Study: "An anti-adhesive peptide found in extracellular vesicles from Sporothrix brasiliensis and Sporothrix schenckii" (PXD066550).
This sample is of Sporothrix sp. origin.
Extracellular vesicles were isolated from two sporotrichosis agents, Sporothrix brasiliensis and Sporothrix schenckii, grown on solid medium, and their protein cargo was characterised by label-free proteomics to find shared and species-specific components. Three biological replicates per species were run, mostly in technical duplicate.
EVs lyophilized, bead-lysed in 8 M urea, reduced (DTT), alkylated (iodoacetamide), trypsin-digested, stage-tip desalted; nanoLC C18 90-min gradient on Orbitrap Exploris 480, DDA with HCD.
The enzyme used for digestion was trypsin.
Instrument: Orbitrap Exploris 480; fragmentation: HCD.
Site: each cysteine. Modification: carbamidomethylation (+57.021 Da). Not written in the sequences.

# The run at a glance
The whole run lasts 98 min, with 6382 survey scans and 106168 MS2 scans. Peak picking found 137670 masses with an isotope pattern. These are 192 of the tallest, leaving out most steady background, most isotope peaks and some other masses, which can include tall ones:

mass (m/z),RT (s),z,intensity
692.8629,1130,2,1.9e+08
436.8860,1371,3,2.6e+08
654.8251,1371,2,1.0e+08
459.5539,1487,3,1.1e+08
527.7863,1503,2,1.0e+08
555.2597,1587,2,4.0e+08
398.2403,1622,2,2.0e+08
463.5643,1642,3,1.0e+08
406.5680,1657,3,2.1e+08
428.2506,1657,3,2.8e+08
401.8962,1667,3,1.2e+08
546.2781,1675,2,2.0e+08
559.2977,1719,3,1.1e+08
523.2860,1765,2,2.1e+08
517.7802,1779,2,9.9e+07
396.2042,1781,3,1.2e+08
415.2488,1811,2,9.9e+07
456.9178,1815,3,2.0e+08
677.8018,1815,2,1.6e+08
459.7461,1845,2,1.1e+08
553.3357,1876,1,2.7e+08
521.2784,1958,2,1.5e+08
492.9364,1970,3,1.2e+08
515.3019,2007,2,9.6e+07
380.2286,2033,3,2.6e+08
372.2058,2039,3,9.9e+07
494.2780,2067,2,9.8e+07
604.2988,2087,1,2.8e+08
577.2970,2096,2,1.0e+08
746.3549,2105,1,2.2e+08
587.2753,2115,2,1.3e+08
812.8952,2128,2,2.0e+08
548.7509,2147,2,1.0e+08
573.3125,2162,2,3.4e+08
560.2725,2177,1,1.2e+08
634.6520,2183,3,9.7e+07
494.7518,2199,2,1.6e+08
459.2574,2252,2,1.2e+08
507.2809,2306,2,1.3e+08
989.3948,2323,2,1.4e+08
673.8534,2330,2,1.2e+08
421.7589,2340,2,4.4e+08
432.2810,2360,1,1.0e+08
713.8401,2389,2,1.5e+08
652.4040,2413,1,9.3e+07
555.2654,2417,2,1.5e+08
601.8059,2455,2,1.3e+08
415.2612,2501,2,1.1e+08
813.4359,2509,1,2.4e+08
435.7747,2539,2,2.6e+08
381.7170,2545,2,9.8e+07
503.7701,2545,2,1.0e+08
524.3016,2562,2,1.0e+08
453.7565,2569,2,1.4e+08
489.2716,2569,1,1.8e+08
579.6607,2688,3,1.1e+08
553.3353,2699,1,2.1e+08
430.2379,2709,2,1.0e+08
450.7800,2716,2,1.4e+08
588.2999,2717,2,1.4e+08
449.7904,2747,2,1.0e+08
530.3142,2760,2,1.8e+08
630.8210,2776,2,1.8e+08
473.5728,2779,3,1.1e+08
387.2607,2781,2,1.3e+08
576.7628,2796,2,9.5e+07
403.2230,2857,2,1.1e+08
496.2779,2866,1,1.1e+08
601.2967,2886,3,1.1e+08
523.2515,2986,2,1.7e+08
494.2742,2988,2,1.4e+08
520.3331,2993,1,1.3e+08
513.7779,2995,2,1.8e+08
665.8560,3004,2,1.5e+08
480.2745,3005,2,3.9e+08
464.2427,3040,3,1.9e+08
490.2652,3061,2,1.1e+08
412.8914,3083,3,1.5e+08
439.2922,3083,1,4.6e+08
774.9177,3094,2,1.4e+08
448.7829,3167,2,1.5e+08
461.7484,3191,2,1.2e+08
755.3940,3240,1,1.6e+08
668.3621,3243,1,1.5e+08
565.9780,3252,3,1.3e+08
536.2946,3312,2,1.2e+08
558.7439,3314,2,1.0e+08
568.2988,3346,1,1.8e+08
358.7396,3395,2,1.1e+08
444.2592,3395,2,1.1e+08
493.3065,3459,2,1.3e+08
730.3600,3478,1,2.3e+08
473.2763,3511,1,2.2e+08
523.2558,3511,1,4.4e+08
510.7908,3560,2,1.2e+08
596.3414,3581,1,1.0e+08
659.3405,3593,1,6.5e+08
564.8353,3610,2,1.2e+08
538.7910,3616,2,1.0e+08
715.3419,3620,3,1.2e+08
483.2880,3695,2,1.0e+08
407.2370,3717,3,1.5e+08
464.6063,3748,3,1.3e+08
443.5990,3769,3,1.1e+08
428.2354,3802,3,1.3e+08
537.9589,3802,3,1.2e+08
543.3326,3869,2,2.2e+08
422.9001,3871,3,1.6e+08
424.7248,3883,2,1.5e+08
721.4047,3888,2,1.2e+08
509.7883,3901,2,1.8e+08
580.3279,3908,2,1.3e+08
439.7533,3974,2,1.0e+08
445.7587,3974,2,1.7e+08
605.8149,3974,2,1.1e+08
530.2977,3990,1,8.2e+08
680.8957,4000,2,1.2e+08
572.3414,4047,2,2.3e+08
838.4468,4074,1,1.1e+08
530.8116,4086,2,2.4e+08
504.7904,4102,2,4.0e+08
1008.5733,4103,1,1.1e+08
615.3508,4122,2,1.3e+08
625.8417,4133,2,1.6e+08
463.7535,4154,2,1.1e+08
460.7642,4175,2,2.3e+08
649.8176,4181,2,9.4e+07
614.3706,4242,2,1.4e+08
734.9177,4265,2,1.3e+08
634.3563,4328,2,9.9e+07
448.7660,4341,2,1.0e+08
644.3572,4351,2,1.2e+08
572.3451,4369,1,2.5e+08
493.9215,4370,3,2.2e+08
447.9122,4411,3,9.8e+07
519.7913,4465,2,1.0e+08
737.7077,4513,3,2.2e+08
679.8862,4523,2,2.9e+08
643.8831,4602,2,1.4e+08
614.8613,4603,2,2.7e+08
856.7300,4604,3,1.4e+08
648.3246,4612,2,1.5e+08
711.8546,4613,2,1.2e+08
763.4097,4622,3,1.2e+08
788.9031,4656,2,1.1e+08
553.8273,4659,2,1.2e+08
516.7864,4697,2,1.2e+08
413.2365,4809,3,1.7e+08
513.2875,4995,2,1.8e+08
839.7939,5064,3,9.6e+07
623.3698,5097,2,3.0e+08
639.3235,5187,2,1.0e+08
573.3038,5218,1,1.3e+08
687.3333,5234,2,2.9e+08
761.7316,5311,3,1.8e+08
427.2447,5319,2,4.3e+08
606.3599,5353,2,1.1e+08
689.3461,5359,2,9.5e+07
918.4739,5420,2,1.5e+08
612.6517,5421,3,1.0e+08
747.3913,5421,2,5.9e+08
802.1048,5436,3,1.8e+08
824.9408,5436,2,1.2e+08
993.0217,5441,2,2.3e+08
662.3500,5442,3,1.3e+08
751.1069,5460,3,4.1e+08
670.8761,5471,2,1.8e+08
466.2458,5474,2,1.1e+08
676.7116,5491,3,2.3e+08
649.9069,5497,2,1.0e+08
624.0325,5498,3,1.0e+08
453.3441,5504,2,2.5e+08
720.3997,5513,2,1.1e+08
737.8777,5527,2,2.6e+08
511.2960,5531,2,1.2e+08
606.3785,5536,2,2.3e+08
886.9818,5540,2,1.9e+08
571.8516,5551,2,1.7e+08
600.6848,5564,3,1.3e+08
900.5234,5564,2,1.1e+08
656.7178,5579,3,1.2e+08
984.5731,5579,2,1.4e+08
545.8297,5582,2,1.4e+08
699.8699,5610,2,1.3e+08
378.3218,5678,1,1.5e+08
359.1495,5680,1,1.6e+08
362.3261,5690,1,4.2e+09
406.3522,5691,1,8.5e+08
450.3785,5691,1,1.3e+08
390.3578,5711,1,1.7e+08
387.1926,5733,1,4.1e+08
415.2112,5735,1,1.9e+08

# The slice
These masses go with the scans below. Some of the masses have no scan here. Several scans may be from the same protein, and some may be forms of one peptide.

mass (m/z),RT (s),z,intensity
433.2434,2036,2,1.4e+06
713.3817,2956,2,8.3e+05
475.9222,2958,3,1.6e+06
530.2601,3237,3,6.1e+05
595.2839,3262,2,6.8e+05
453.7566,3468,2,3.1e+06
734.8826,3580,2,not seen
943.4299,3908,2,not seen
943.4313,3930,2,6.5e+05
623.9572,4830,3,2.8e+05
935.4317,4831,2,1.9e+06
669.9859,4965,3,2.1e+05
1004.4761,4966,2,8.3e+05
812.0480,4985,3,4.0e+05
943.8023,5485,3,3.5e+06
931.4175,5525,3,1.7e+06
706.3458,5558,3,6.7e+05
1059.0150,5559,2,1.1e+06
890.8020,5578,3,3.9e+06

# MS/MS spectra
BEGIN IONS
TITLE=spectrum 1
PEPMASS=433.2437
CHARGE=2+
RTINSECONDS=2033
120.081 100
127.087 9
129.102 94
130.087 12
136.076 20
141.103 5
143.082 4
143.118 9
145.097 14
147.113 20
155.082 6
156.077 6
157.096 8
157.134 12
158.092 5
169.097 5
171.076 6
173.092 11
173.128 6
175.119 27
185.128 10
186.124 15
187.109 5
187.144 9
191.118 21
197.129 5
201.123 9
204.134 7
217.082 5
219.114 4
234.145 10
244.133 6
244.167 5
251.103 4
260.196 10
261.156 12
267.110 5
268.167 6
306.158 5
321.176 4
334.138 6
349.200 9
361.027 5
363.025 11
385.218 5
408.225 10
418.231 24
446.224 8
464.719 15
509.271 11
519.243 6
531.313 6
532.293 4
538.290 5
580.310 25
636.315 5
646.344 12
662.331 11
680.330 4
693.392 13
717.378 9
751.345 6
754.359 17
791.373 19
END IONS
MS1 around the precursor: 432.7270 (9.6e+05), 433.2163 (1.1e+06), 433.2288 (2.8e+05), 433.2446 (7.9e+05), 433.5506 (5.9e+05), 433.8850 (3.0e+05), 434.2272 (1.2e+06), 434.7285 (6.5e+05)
Assignment: ATIATFGGK, probability 99%
From: S-formylglutathione hydrolase (SEPCBS57363_003721, A0ABP0DN45, Sporothrix epigloea)
Labelled peaks:
imm. F 120.081
y1-H2O 129.102
y1-NH3 130.087
a2 145.097
y1 147.113
b2-H2O 155.082
b2 173.092
y2-H2O 186.124
y2-NH3 187.109
y2 204.134
y3 261.156
b3-H2O 268.167
y4 408.225
y5 509.271
y6 580.310
y7 693.392

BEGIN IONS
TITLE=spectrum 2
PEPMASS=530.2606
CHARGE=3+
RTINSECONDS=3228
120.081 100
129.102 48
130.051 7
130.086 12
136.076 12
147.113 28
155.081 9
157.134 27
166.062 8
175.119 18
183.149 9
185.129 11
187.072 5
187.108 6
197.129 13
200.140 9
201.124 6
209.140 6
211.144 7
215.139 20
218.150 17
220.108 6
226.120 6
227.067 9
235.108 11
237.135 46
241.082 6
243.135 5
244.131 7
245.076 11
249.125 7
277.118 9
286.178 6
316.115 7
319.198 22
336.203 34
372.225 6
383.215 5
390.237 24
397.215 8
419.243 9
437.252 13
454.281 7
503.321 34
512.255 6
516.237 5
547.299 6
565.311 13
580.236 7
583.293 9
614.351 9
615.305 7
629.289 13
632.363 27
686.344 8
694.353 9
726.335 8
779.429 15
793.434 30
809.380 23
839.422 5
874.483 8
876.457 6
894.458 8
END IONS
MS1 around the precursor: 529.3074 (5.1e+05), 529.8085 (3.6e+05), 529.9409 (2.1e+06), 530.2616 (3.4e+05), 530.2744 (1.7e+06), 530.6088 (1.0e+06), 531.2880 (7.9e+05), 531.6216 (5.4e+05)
Assignment: DLREDPLAVEEM[Oxidation]R, probability 65%
From: Rho GTPase (RHO2, A0ABP0CPI1, Sporothrix eucalyptigena), if the peptide is right
Labelled peaks:
y1 175.119
a2 201.124
b4-NH3++ 249.125
y4-CH4SO 516.237
y4 580.236
y5-CH4SO 615.305
b5 629.289
y6-CH4SO 686.344
b6 726.335
b7 839.422
Likely also present: VHVTQEDFELATAK [z=3] - y1 147.113, y2 218.150, b2 237.135, y3 319.198, b3 336.203, b4 437.252, b5 565.311, y6 632.363, b6 694.353, y7 779.429, b7 809.380, y8 894.458

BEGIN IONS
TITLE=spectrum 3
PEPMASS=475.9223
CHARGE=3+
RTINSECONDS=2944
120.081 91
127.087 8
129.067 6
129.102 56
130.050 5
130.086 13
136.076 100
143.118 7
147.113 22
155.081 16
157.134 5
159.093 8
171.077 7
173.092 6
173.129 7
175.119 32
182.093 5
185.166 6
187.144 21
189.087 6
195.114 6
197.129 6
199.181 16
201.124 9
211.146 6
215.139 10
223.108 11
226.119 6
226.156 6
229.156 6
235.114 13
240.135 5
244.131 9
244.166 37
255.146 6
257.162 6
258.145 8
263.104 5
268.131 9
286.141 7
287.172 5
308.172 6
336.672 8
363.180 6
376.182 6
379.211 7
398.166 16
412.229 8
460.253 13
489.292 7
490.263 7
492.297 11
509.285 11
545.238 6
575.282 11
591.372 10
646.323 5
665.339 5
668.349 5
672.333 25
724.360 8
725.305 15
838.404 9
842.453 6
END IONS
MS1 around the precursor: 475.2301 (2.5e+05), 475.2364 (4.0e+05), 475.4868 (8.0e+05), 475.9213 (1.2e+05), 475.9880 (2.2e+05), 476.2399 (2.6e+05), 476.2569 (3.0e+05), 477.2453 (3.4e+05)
Assignment: HGIAIVYPDTSPR, probability 99%
From: S-formylglutathione hydrolase (SEPCBS57363_003721, A0ABP0DN45, Sporothrix epigloea)
Labelled peaks:
imm. Y 136.076
y1 175.119
y2-NH3 255.146
int(TSP-H2O) 268.131
int(TSP) 286.141
b3 308.172
y6++ 336.672
b4 379.211
y4 460.253
b5 492.297
y5 575.282
b6 591.372
y6 672.333

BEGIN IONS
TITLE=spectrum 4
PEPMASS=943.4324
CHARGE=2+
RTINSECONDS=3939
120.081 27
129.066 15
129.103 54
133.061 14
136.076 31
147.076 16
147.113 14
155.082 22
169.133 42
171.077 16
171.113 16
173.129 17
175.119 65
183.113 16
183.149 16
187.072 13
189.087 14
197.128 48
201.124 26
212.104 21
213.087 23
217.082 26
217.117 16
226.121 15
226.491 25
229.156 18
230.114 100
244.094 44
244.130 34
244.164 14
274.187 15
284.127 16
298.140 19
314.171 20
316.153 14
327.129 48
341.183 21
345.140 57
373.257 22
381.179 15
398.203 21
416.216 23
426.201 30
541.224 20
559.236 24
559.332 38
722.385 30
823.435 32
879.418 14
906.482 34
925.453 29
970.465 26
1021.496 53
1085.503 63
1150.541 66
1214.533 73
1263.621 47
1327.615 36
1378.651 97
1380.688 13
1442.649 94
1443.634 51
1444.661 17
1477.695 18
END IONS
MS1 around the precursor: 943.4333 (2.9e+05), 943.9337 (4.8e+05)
Assignment: AGDTVDLEDM[Oxidation]TYGEVVR, probability 99%
From: a variant or close relative of Beta subunit of fatty acid synthetase (FAS1_2, A0ABP0B1J6, Sporothrix eucalyptigena)
Labelled peaks:
b2 129.066
imm. Y 136.076
y1 175.119
b3 244.094
y2 274.187
int(DTV-H2O) 298.140
int(DTV) 316.153
b4-H2O 327.129
b4 345.140
y3 373.257
b5-H2O 426.201
b6-H2O 541.224
b6 559.236
y6 722.385
y7 823.435
y8 970.465
y9-CH4SO 1021.496
y9 1085.503
y10-CH4SO 1150.541
y10 1214.533
y11-CH4SO 1263.621
y11 1327.615
y12-CH4SO 1378.651
y12 1442.649

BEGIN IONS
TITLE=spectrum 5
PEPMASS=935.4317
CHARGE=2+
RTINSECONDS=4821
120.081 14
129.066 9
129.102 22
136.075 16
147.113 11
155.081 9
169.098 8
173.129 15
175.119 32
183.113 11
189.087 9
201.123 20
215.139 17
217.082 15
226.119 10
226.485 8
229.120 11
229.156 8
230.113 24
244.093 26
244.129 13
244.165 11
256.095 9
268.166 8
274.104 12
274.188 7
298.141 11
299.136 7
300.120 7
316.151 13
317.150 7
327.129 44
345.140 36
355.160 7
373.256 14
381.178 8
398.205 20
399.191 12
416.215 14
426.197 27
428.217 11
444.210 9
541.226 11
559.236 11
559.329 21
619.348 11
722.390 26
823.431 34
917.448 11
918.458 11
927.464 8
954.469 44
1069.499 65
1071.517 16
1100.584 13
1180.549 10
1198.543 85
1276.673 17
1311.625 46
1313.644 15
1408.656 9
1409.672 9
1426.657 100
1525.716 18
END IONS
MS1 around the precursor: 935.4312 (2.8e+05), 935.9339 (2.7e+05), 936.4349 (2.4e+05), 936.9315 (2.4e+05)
Against scan 4, the neutral mass is about 16.00 Da lighter. Shared peaks include scan 4's b3, b4, b6, y1, y2, y3, y6 and y7. Shifted by that mass: that scan's y8 to 954.469, y9 to 1069.499, y10 to 1198.543, y11 to 1311.625, y12 to 1426.657.
Assignment: AGDTVDLEDMTYGEVVR, probability 99%
From: a variant or close relative of Beta subunit of fatty acid synthetase (FAS1_2, A0ABP0B1J6, Sporothrix eucalyptigena)
Labelled peaks:
b2 129.066
imm. Y 136.075
int(TV-CO) 173.129
y1 175.119
int(TV-H2O) 183.113
int(DT-CO) 189.087
int(TV) 201.123
int(DT) 217.082
int(DL) 229.120
b3 244.093
int(GDT-H2O) 256.095
int(GDT) 274.104
y2 274.188
int(DTV-H2O) 298.141
int(DTV) 316.151
b4-H2O 327.129
b4 345.140
y3 373.256
a5 416.215
b5-H2O 426.197
b5 444.210
b6-H2O 541.226
b6 559.236
y6 722.390
y7 823.431
y8 954.469
y9 1069.499
y10 1198.543
y11 1311.625
y12-H2O 1408.656
y12-H2O M+1 1409.672
y12 1426.657
y13 1525.716

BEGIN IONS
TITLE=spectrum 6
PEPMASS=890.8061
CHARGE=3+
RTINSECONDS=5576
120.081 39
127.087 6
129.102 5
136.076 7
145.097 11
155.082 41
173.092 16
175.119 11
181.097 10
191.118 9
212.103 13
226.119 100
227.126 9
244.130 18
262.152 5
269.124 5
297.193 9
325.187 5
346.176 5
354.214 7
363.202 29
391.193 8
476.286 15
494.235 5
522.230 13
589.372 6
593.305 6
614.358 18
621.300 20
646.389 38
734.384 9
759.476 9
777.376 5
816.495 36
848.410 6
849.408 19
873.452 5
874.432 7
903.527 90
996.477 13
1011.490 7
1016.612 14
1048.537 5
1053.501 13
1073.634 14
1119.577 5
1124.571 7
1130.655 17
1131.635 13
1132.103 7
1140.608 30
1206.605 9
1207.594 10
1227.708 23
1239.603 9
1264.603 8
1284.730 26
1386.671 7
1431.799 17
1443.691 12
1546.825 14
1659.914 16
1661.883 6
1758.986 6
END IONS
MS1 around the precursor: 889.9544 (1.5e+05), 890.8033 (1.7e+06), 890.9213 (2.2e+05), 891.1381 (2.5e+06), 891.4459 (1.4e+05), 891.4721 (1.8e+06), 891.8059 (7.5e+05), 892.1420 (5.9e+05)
Assignment: ATAFPDATHVLDFGPGGISGLGILTSR, probability 99%
From: a variant or close relative of Beta subunit of fatty acid synthetase (FAS1_2, A0ABP0B1J6, Sporothrix eucalyptigena)
Labelled peaks:
imm. F 120.081
a2 145.097
b2-H2O 155.082
b2 173.092
y1 175.119
int(GPG) 212.103
b3-H2O 226.119
b3 244.130
y2 262.152
int(GPGG) 269.124
int(PGGI) 325.187
y3-NH3 346.176
y3 363.202
y4 476.286
int(PDATH) 522.230
y5 589.372
y13++ 614.358
int(PDATHV) 621.300
y6 646.389
y7 759.476
y8 816.495
y9 903.527
b10 1011.490
y10 1016.612
y11 1073.634
b11 1124.571
y12 1130.655
y23++ 1140.608
y13 1227.708
b12 1239.603
y14 1284.730
b13 1386.671
y15 1431.799
b14 1443.691
y16 1546.825
y17 1659.914
y18 1758.986

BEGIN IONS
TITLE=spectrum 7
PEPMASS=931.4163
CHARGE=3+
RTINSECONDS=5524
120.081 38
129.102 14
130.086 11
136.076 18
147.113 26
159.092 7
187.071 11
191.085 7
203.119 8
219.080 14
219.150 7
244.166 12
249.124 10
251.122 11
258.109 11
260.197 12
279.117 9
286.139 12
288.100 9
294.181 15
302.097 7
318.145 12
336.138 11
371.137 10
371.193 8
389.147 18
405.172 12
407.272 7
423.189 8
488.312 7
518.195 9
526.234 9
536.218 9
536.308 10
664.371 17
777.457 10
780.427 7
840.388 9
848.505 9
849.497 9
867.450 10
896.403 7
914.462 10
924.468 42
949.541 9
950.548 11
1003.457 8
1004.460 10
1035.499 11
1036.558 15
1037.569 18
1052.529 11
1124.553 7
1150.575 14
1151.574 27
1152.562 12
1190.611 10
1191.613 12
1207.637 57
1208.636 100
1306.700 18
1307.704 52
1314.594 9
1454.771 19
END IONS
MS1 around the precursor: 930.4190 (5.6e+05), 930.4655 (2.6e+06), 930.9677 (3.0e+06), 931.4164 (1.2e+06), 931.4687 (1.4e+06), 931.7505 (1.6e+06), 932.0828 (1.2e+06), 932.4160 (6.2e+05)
Assignment: FMGFVANEVEEGEDDAQGSYEEVLK, probability 90%
From: a variant or close relative of Beta subunit of fatty acid synthetase (FAS1_2, A0ABP0B1J6, Sporothrix eucalyptigena)
Labelled peaks:
imm. F 120.081
y1-H2O 129.102
y1-NH3 130.086
imm. Y 136.076
y1 147.113
a2 251.122
y2 260.197
b2 279.117
int(GED) 302.097
b3 336.138
y4 488.312
y7 867.450
b8 896.403
y8 924.468
y9-NH3 1035.499
y9 1052.529
Likely also present: MSSTFVGNSTAIQELFK [z=2] - b2 219.080, y2 294.181, y4 536.308, y5 664.371, y6 777.457, y8 949.541, y11 1207.637, y12 1306.700

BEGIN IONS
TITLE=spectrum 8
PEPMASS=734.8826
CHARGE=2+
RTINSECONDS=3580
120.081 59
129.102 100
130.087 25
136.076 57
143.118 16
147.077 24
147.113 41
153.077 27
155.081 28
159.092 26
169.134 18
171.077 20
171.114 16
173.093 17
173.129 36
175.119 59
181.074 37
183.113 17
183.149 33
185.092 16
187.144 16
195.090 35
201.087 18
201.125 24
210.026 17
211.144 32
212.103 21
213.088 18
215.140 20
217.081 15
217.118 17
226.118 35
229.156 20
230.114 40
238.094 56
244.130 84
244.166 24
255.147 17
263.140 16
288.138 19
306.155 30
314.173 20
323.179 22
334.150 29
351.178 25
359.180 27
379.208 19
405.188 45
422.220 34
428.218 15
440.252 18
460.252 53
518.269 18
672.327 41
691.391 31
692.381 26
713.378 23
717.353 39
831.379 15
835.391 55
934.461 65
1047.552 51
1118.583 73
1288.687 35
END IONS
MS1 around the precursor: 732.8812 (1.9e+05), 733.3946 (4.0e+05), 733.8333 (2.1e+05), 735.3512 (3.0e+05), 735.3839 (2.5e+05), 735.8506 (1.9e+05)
Relative to scan 3, the neutral mass is about 43.01 Da heavier. The peaks in common include that scan's y1, y4 and y6. Moved by the same mass: that scan's b3 to 351.178, b4 to 422.220.
Assignment: [Carbamyl]-HGIAIVYPDTSPR, probability 90%
From: S-formylglutathione hydrolase (SEPCBS57363_003721, A0ABP0DN45, Sporothrix epigloea)
Labelled peaks:
imm. Y 136.076
a1 153.077
y1 175.119
b1 181.074
b2 238.094
y2-NH3 255.147
a3 323.179
b3 351.178
b4 422.220
y4 460.252
y6 672.327
y7 835.391
y8 934.461
y9 1047.552
y10 1118.583
y12 1288.687

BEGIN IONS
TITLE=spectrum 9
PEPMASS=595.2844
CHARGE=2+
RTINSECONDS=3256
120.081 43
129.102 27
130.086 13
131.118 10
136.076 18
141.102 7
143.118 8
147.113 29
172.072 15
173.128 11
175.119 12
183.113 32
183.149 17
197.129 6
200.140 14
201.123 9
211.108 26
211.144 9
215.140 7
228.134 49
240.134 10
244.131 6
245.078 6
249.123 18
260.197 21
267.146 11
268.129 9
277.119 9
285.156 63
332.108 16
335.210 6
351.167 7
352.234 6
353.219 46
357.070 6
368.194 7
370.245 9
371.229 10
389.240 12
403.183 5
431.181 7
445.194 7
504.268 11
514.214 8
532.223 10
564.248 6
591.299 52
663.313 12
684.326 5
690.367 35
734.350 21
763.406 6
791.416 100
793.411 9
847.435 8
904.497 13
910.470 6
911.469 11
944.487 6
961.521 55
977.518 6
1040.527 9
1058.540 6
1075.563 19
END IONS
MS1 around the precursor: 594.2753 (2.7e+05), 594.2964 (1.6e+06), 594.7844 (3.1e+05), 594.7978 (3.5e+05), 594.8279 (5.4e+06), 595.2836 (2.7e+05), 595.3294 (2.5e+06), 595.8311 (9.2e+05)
Assignment: EDPLAVEEMR via the M+1 peak, probability 90%
From: Rho GTPase (RHO2, A0ABP0CPI1, Sporothrix eucalyptigena)
Labelled peaks:
y1 175.119
b2 245.078
y4 564.248
y5 663.313
y6 734.350
y7 847.435
y8 944.487

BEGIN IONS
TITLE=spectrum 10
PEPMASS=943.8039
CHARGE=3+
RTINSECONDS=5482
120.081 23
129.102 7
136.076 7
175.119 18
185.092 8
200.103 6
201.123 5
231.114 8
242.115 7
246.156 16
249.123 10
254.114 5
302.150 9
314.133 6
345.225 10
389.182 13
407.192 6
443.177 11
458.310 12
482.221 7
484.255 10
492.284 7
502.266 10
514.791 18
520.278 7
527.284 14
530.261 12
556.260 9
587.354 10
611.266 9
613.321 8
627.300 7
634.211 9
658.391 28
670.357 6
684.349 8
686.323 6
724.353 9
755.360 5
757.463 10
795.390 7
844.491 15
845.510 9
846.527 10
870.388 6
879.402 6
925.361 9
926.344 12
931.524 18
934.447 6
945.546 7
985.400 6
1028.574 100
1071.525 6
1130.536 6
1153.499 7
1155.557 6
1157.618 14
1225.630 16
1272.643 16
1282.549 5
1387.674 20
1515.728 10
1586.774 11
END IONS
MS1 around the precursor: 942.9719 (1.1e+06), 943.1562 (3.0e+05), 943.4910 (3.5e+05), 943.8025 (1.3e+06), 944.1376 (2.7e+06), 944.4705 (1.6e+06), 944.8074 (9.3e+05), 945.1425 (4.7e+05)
Assignment: FTASLPAPTDELAQDDEPSSVAELVAR, probability 99%
From: a variant or close relative of Beta subunit of fatty acid synthetase (FAS1_2, A0ABP0B1J6, Sporothrix eucalyptigena)
Labelled peaks:
imm. F 120.081
y1 175.119
int(PS) 185.092
int(AQ) 200.103
int(SL) 201.123
b2-H2O 231.114
y2 246.156
b2 249.123
b3-H2O 302.150
int(PTD) 314.133
y3 345.225
b4-H2O 389.182
b4 407.192
int(PTDE) 443.177
y4 458.310
int(PAPTD) 482.221
a5 492.284
b5-H2O 502.266
y10++ 514.791
b5 520.278
int(PTDEL) 556.260
y5 587.354
int(PAPTDE) 611.266
int(PTDELA) 627.300
y6 658.391
b7-H2O 670.357
y7 757.463
y8 844.491
y9 931.524
y10 1028.574
y20++ 1071.525
b11 1130.536
y22++ 1155.557
y11 1157.618
y12 1272.643
y13 1387.674
y14 1515.728
y15 1586.774

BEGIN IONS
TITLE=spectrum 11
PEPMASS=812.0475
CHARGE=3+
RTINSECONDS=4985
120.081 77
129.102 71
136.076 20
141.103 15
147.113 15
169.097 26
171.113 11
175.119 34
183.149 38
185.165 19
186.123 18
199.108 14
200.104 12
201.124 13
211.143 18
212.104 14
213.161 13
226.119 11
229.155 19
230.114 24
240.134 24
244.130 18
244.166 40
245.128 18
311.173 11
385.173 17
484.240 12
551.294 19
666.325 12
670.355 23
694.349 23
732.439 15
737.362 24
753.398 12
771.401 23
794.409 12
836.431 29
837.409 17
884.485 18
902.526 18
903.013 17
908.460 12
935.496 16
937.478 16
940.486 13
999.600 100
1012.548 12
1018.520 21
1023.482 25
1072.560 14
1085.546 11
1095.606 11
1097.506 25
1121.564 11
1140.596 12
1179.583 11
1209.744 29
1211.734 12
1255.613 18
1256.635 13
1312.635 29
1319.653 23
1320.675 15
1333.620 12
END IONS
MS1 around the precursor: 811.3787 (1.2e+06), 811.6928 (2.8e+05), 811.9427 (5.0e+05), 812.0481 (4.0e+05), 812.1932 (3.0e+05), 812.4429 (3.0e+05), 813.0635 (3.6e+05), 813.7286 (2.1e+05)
Assignment: KYLECSSLSGEGVDDVFEAATR via the M+1 peak, probability 60%
From: Rho GTPase (RHO2, A0ABP0CPI1, Sporothrix eucalyptigena), if the peptide is right
Labelled peaks:
imm. F 120.081
imm. Y 136.076
y1 175.119
y6 694.349
y8 908.460
y9 1023.482
y11 1179.583

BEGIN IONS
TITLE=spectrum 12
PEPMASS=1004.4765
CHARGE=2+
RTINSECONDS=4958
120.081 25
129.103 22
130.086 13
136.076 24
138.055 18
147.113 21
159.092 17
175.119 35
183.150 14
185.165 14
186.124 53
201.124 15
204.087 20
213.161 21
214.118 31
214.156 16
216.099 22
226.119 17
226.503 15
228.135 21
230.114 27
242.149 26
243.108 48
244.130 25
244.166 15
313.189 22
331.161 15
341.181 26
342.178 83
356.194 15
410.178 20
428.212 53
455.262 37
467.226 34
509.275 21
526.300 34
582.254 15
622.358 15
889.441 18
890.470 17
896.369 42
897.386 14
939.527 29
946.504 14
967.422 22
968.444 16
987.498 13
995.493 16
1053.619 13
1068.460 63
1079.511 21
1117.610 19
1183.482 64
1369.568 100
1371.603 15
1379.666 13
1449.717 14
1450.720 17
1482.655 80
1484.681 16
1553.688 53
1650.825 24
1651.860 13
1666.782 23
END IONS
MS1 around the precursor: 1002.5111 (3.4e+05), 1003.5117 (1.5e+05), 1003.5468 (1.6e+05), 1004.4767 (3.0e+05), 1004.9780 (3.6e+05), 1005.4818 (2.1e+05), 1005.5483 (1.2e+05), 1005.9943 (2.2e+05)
Assignment: NVQLALWDTAGQEDYER, probability 99%
From: Rho GTPase (RHO2, A0ABP0CPI1, Sporothrix eucalyptigena)
Labelled peaks:
imm. Y 136.076
imm. W 159.092
y1 175.119
a2 186.124
b2 214.118
int(QL-CO) 214.156
int(VQ) 228.135
int(TAG) 230.114
int(QL) 242.149
int(QLA) 313.189
b3 342.178
b4 455.262
y3 467.226
b5-NH3 509.275
b5 526.300
y4 582.254
b6-NH3 622.358
y7 896.369
y8 967.422
y9 1068.460
y10 1183.482
y11 1369.568
y12 1482.655
y13 1553.688
y14 1666.782

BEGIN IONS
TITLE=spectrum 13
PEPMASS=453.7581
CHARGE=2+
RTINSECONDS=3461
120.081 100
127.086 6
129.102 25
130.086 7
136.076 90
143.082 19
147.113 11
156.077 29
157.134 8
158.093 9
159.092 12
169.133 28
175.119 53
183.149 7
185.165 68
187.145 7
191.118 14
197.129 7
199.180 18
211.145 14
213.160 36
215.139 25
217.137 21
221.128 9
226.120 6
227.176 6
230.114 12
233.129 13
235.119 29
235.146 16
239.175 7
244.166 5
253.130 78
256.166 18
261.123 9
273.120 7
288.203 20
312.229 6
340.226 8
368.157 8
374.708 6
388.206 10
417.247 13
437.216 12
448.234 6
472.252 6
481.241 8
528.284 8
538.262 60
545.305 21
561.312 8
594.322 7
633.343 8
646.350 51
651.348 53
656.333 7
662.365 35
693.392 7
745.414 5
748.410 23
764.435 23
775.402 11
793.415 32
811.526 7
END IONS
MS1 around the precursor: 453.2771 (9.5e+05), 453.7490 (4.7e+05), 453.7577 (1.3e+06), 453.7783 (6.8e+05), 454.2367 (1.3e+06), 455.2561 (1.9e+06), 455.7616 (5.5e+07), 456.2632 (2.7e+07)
Assignment: AALLTFDR, probability 99%
From: Rho GTPase (RHO2, A0ABP0CPI1, Sporothrix eucalyptigena)
Labelled peaks:
imm. F 120.081
b2 143.082
y1-NH3 158.093
y1 175.119
b3 256.166
y4-NH3++ 261.123
y2-NH3 273.120
y3 437.216
y4 538.262
y5-H2O 633.343
y5 651.348
y6 764.435

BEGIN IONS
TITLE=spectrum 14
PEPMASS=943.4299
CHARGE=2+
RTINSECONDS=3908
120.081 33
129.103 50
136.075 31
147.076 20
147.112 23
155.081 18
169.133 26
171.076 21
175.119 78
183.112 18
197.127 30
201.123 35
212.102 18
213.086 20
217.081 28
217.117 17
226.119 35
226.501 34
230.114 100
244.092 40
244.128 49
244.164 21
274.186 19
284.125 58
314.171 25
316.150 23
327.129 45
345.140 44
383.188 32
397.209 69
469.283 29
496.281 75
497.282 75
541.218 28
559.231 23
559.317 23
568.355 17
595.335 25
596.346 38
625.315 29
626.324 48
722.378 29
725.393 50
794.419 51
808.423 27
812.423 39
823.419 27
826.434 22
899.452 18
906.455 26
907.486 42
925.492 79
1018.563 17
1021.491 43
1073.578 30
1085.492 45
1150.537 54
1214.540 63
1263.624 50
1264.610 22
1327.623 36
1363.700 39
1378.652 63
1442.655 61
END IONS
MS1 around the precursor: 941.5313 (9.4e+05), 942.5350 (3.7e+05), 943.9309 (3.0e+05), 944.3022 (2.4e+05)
The same precursor as scan 4. Recurring here: that scan's y1, y2, y6, y7, y9, y10, y11 and y12.
Assignment: AGDTVDLEDM[Oxidation]TYGEVVR, probability 99%
From: a variant or close relative of Beta subunit of fatty acid synthetase (FAS1_2, A0ABP0B1J6, Sporothrix eucalyptigena)
Labelled peaks:
imm. Y 136.075
y1 175.119
b3 244.092
y2 274.186
int(DTV) 316.150
b4-H2O 327.129
b4 345.140
b6-H2O 541.218
b6 559.231
y5 559.317
y6 722.378
y7 823.419
y9-CH4SO 1021.491
y9 1085.492
y10-CH4SO 1150.537
y10 1214.540
y11-CH4SO 1263.624
y11 1327.623
y12-CH4SO 1378.652
y12 1442.655

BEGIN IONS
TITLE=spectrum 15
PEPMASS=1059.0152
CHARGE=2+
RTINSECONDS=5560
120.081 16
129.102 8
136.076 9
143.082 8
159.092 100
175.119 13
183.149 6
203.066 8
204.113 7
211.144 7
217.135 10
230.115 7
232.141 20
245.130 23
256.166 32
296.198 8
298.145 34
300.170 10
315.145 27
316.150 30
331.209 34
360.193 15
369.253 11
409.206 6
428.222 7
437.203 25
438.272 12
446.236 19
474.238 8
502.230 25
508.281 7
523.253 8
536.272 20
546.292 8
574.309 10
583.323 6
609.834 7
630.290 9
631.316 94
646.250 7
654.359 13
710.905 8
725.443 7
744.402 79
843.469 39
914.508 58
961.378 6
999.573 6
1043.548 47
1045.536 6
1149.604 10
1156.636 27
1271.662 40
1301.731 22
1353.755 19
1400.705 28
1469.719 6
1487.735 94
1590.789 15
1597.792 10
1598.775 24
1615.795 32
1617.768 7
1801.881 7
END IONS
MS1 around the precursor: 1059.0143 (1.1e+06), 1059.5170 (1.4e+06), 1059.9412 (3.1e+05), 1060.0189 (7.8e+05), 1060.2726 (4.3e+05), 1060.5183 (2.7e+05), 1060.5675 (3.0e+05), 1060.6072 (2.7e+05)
Assignment: DSLWQSEDLEAVIGQDVGR, probability 99%
From: a variant or close relative of Beta subunit of fatty acid synthetase (FAS1_2, A0ABP0B1J6, Sporothrix eucalyptigena)
Labelled peaks:
imm. W 159.092
y1 175.119
b2 203.066
y2 232.141
int(LW) 300.170
int(WQ) 315.145
b3 316.150
y3 331.209
y4-H2O 428.222
y4 446.236
a4 474.238
b4 502.230
b5 630.290
y6 631.316
y7 744.402
y8 843.469
y9 914.508
y10 1043.548
y11 1156.636
y12 1271.662
y13 1400.705
y14-H2O 1469.719
y14 1487.735
y15-H2O 1597.792
y15-NH3 1598.775
y15 1615.795
y16 1801.881

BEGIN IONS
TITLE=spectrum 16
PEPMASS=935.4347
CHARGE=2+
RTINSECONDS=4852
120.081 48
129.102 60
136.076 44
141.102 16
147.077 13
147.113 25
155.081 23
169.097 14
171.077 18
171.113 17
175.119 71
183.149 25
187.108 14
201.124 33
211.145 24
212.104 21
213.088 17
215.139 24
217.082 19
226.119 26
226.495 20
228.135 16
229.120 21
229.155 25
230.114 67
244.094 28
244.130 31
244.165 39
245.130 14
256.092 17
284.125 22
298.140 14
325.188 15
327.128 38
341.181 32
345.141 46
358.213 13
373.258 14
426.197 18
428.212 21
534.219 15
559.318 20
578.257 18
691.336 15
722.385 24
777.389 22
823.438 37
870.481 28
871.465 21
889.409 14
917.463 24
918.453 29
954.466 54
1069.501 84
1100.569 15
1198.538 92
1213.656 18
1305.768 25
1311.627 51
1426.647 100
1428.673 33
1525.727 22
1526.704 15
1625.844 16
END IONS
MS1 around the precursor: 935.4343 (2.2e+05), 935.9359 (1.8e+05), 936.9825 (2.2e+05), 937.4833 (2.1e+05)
Same precursor as scan 5. Shared peaks include scan 5's y6, y7, y8, y9, y10, y11, y12 and y13.
Assignment: AGDTVDLEDMTYGEVVR, probability 99%
From: a variant or close relative of Beta subunit of fatty acid synthetase (FAS1_2, A0ABP0B1J6, Sporothrix eucalyptigena)
Labelled peaks:
imm. Y 136.076
y1 175.119
int(TV) 201.124
int(DT) 217.082
int(DL) 229.120
b3 244.094
b4-H2O 327.128
b4 345.141
y3 373.258
b5-H2O 426.197
y5 559.318
y6 722.385
y7 823.438
y8 954.466
y9 1069.501
y10 1198.538
y11 1311.627
y12 1426.647
y13 1525.727

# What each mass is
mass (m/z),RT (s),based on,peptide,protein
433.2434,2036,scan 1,ATIATFGGK,S-formylglutathione hydrolase (A0ABP0DN45)
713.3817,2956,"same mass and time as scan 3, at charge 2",HGIAIVYPDTSPR,S-formylglutathione hydrolase (A0ABP0DN45)
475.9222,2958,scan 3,HGIAIVYPDTSPR,S-formylglutathione hydrolase (A0ABP0DN45)
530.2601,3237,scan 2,DLREDPLAVEEM[Oxidation]R (uncertain),"RHO2, if the peptide is right"
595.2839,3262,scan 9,EDPLAVEEMR via the M+1 peak,RHO2
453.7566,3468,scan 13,AALLTFDR,RHO2
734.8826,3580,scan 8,[Carbamyl]-HGIAIVYPDTSPR,S-formylglutathione hydrolase (A0ABP0DN45)
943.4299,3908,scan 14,AGDTVDLEDM[Oxidation]TYGEVVR,a variant or close relative of Beta subunit of fatty acid synthetase (A0ABP0B1J6)
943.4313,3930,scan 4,AGDTVDLEDM[Oxidation]TYGEVVR,a variant or close relative of Beta subunit of fatty acid synthetase (A0ABP0B1J6)
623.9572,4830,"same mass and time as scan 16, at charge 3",AGDTVDLEDMTYGEVVR,a variant or close relative of Beta subunit of fatty acid synthetase (A0ABP0B1J6)
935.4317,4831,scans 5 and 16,AGDTVDLEDMTYGEVVR,a variant or close relative of Beta subunit of fatty acid synthetase (A0ABP0B1J6)
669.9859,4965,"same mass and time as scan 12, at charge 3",NVQLALWDTAGQEDYER,RHO2
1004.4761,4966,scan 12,NVQLALWDTAGQEDYER,RHO2
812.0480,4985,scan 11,KYLECSSLSGEGVDDVFEAATR via the M+1 peak (uncertain),"RHO2, if the peptide is right"
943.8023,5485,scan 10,FTASLPAPTDELAQDDEPSSVAELVAR,a variant or close relative of Beta subunit of fatty acid synthetase (A0ABP0B1J6)
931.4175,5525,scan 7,FMGFVANEVEEGEDDAQGSYEEVLK,a variant or close relative of Beta subunit of fatty acid synthetase (A0ABP0B1J6)
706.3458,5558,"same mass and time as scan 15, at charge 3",DSLWQSEDLEAVIGQDVGR,a variant or close relative of Beta subunit of fatty acid synthetase (A0ABP0B1J6)
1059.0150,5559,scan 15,DSLWQSEDLEAVIGQDVGR,a variant or close relative of Beta subunit of fatty acid synthetase (A0ABP0B1J6)
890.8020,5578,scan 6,ATAFPDATHVLDFGPGGISGLGILTSR,a variant or close relative of Beta subunit of fatty acid synthetase (A0ABP0B1J6)

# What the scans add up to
- Scans 1, 3 and 8: 2 peptides of S-formylglutathione hydrolase (SEPCBS57363_003721, A0ABP0DN45, Sporothrix epigloea). These scans cover residues 7-15 and 79-91 of its 305 residues.
- Scans 4, 5, 6, 7, 10, 14, 15 and 16: 5 peptides of Beta subunit of fatty acid synthetase (FAS1_2, A0ABP0B1J6, Sporothrix eucalyptigena) or of its close relatives.
- Scans 9, 12 and 13: 3 peptides of Rho GTPase (RHO2, A0ABP0CPI1, Sporothrix eucalyptigena). These scans cover residues 59-75, 130-139 and 184-191 of its 201 residues. Scans 2 and 11 may belong here too.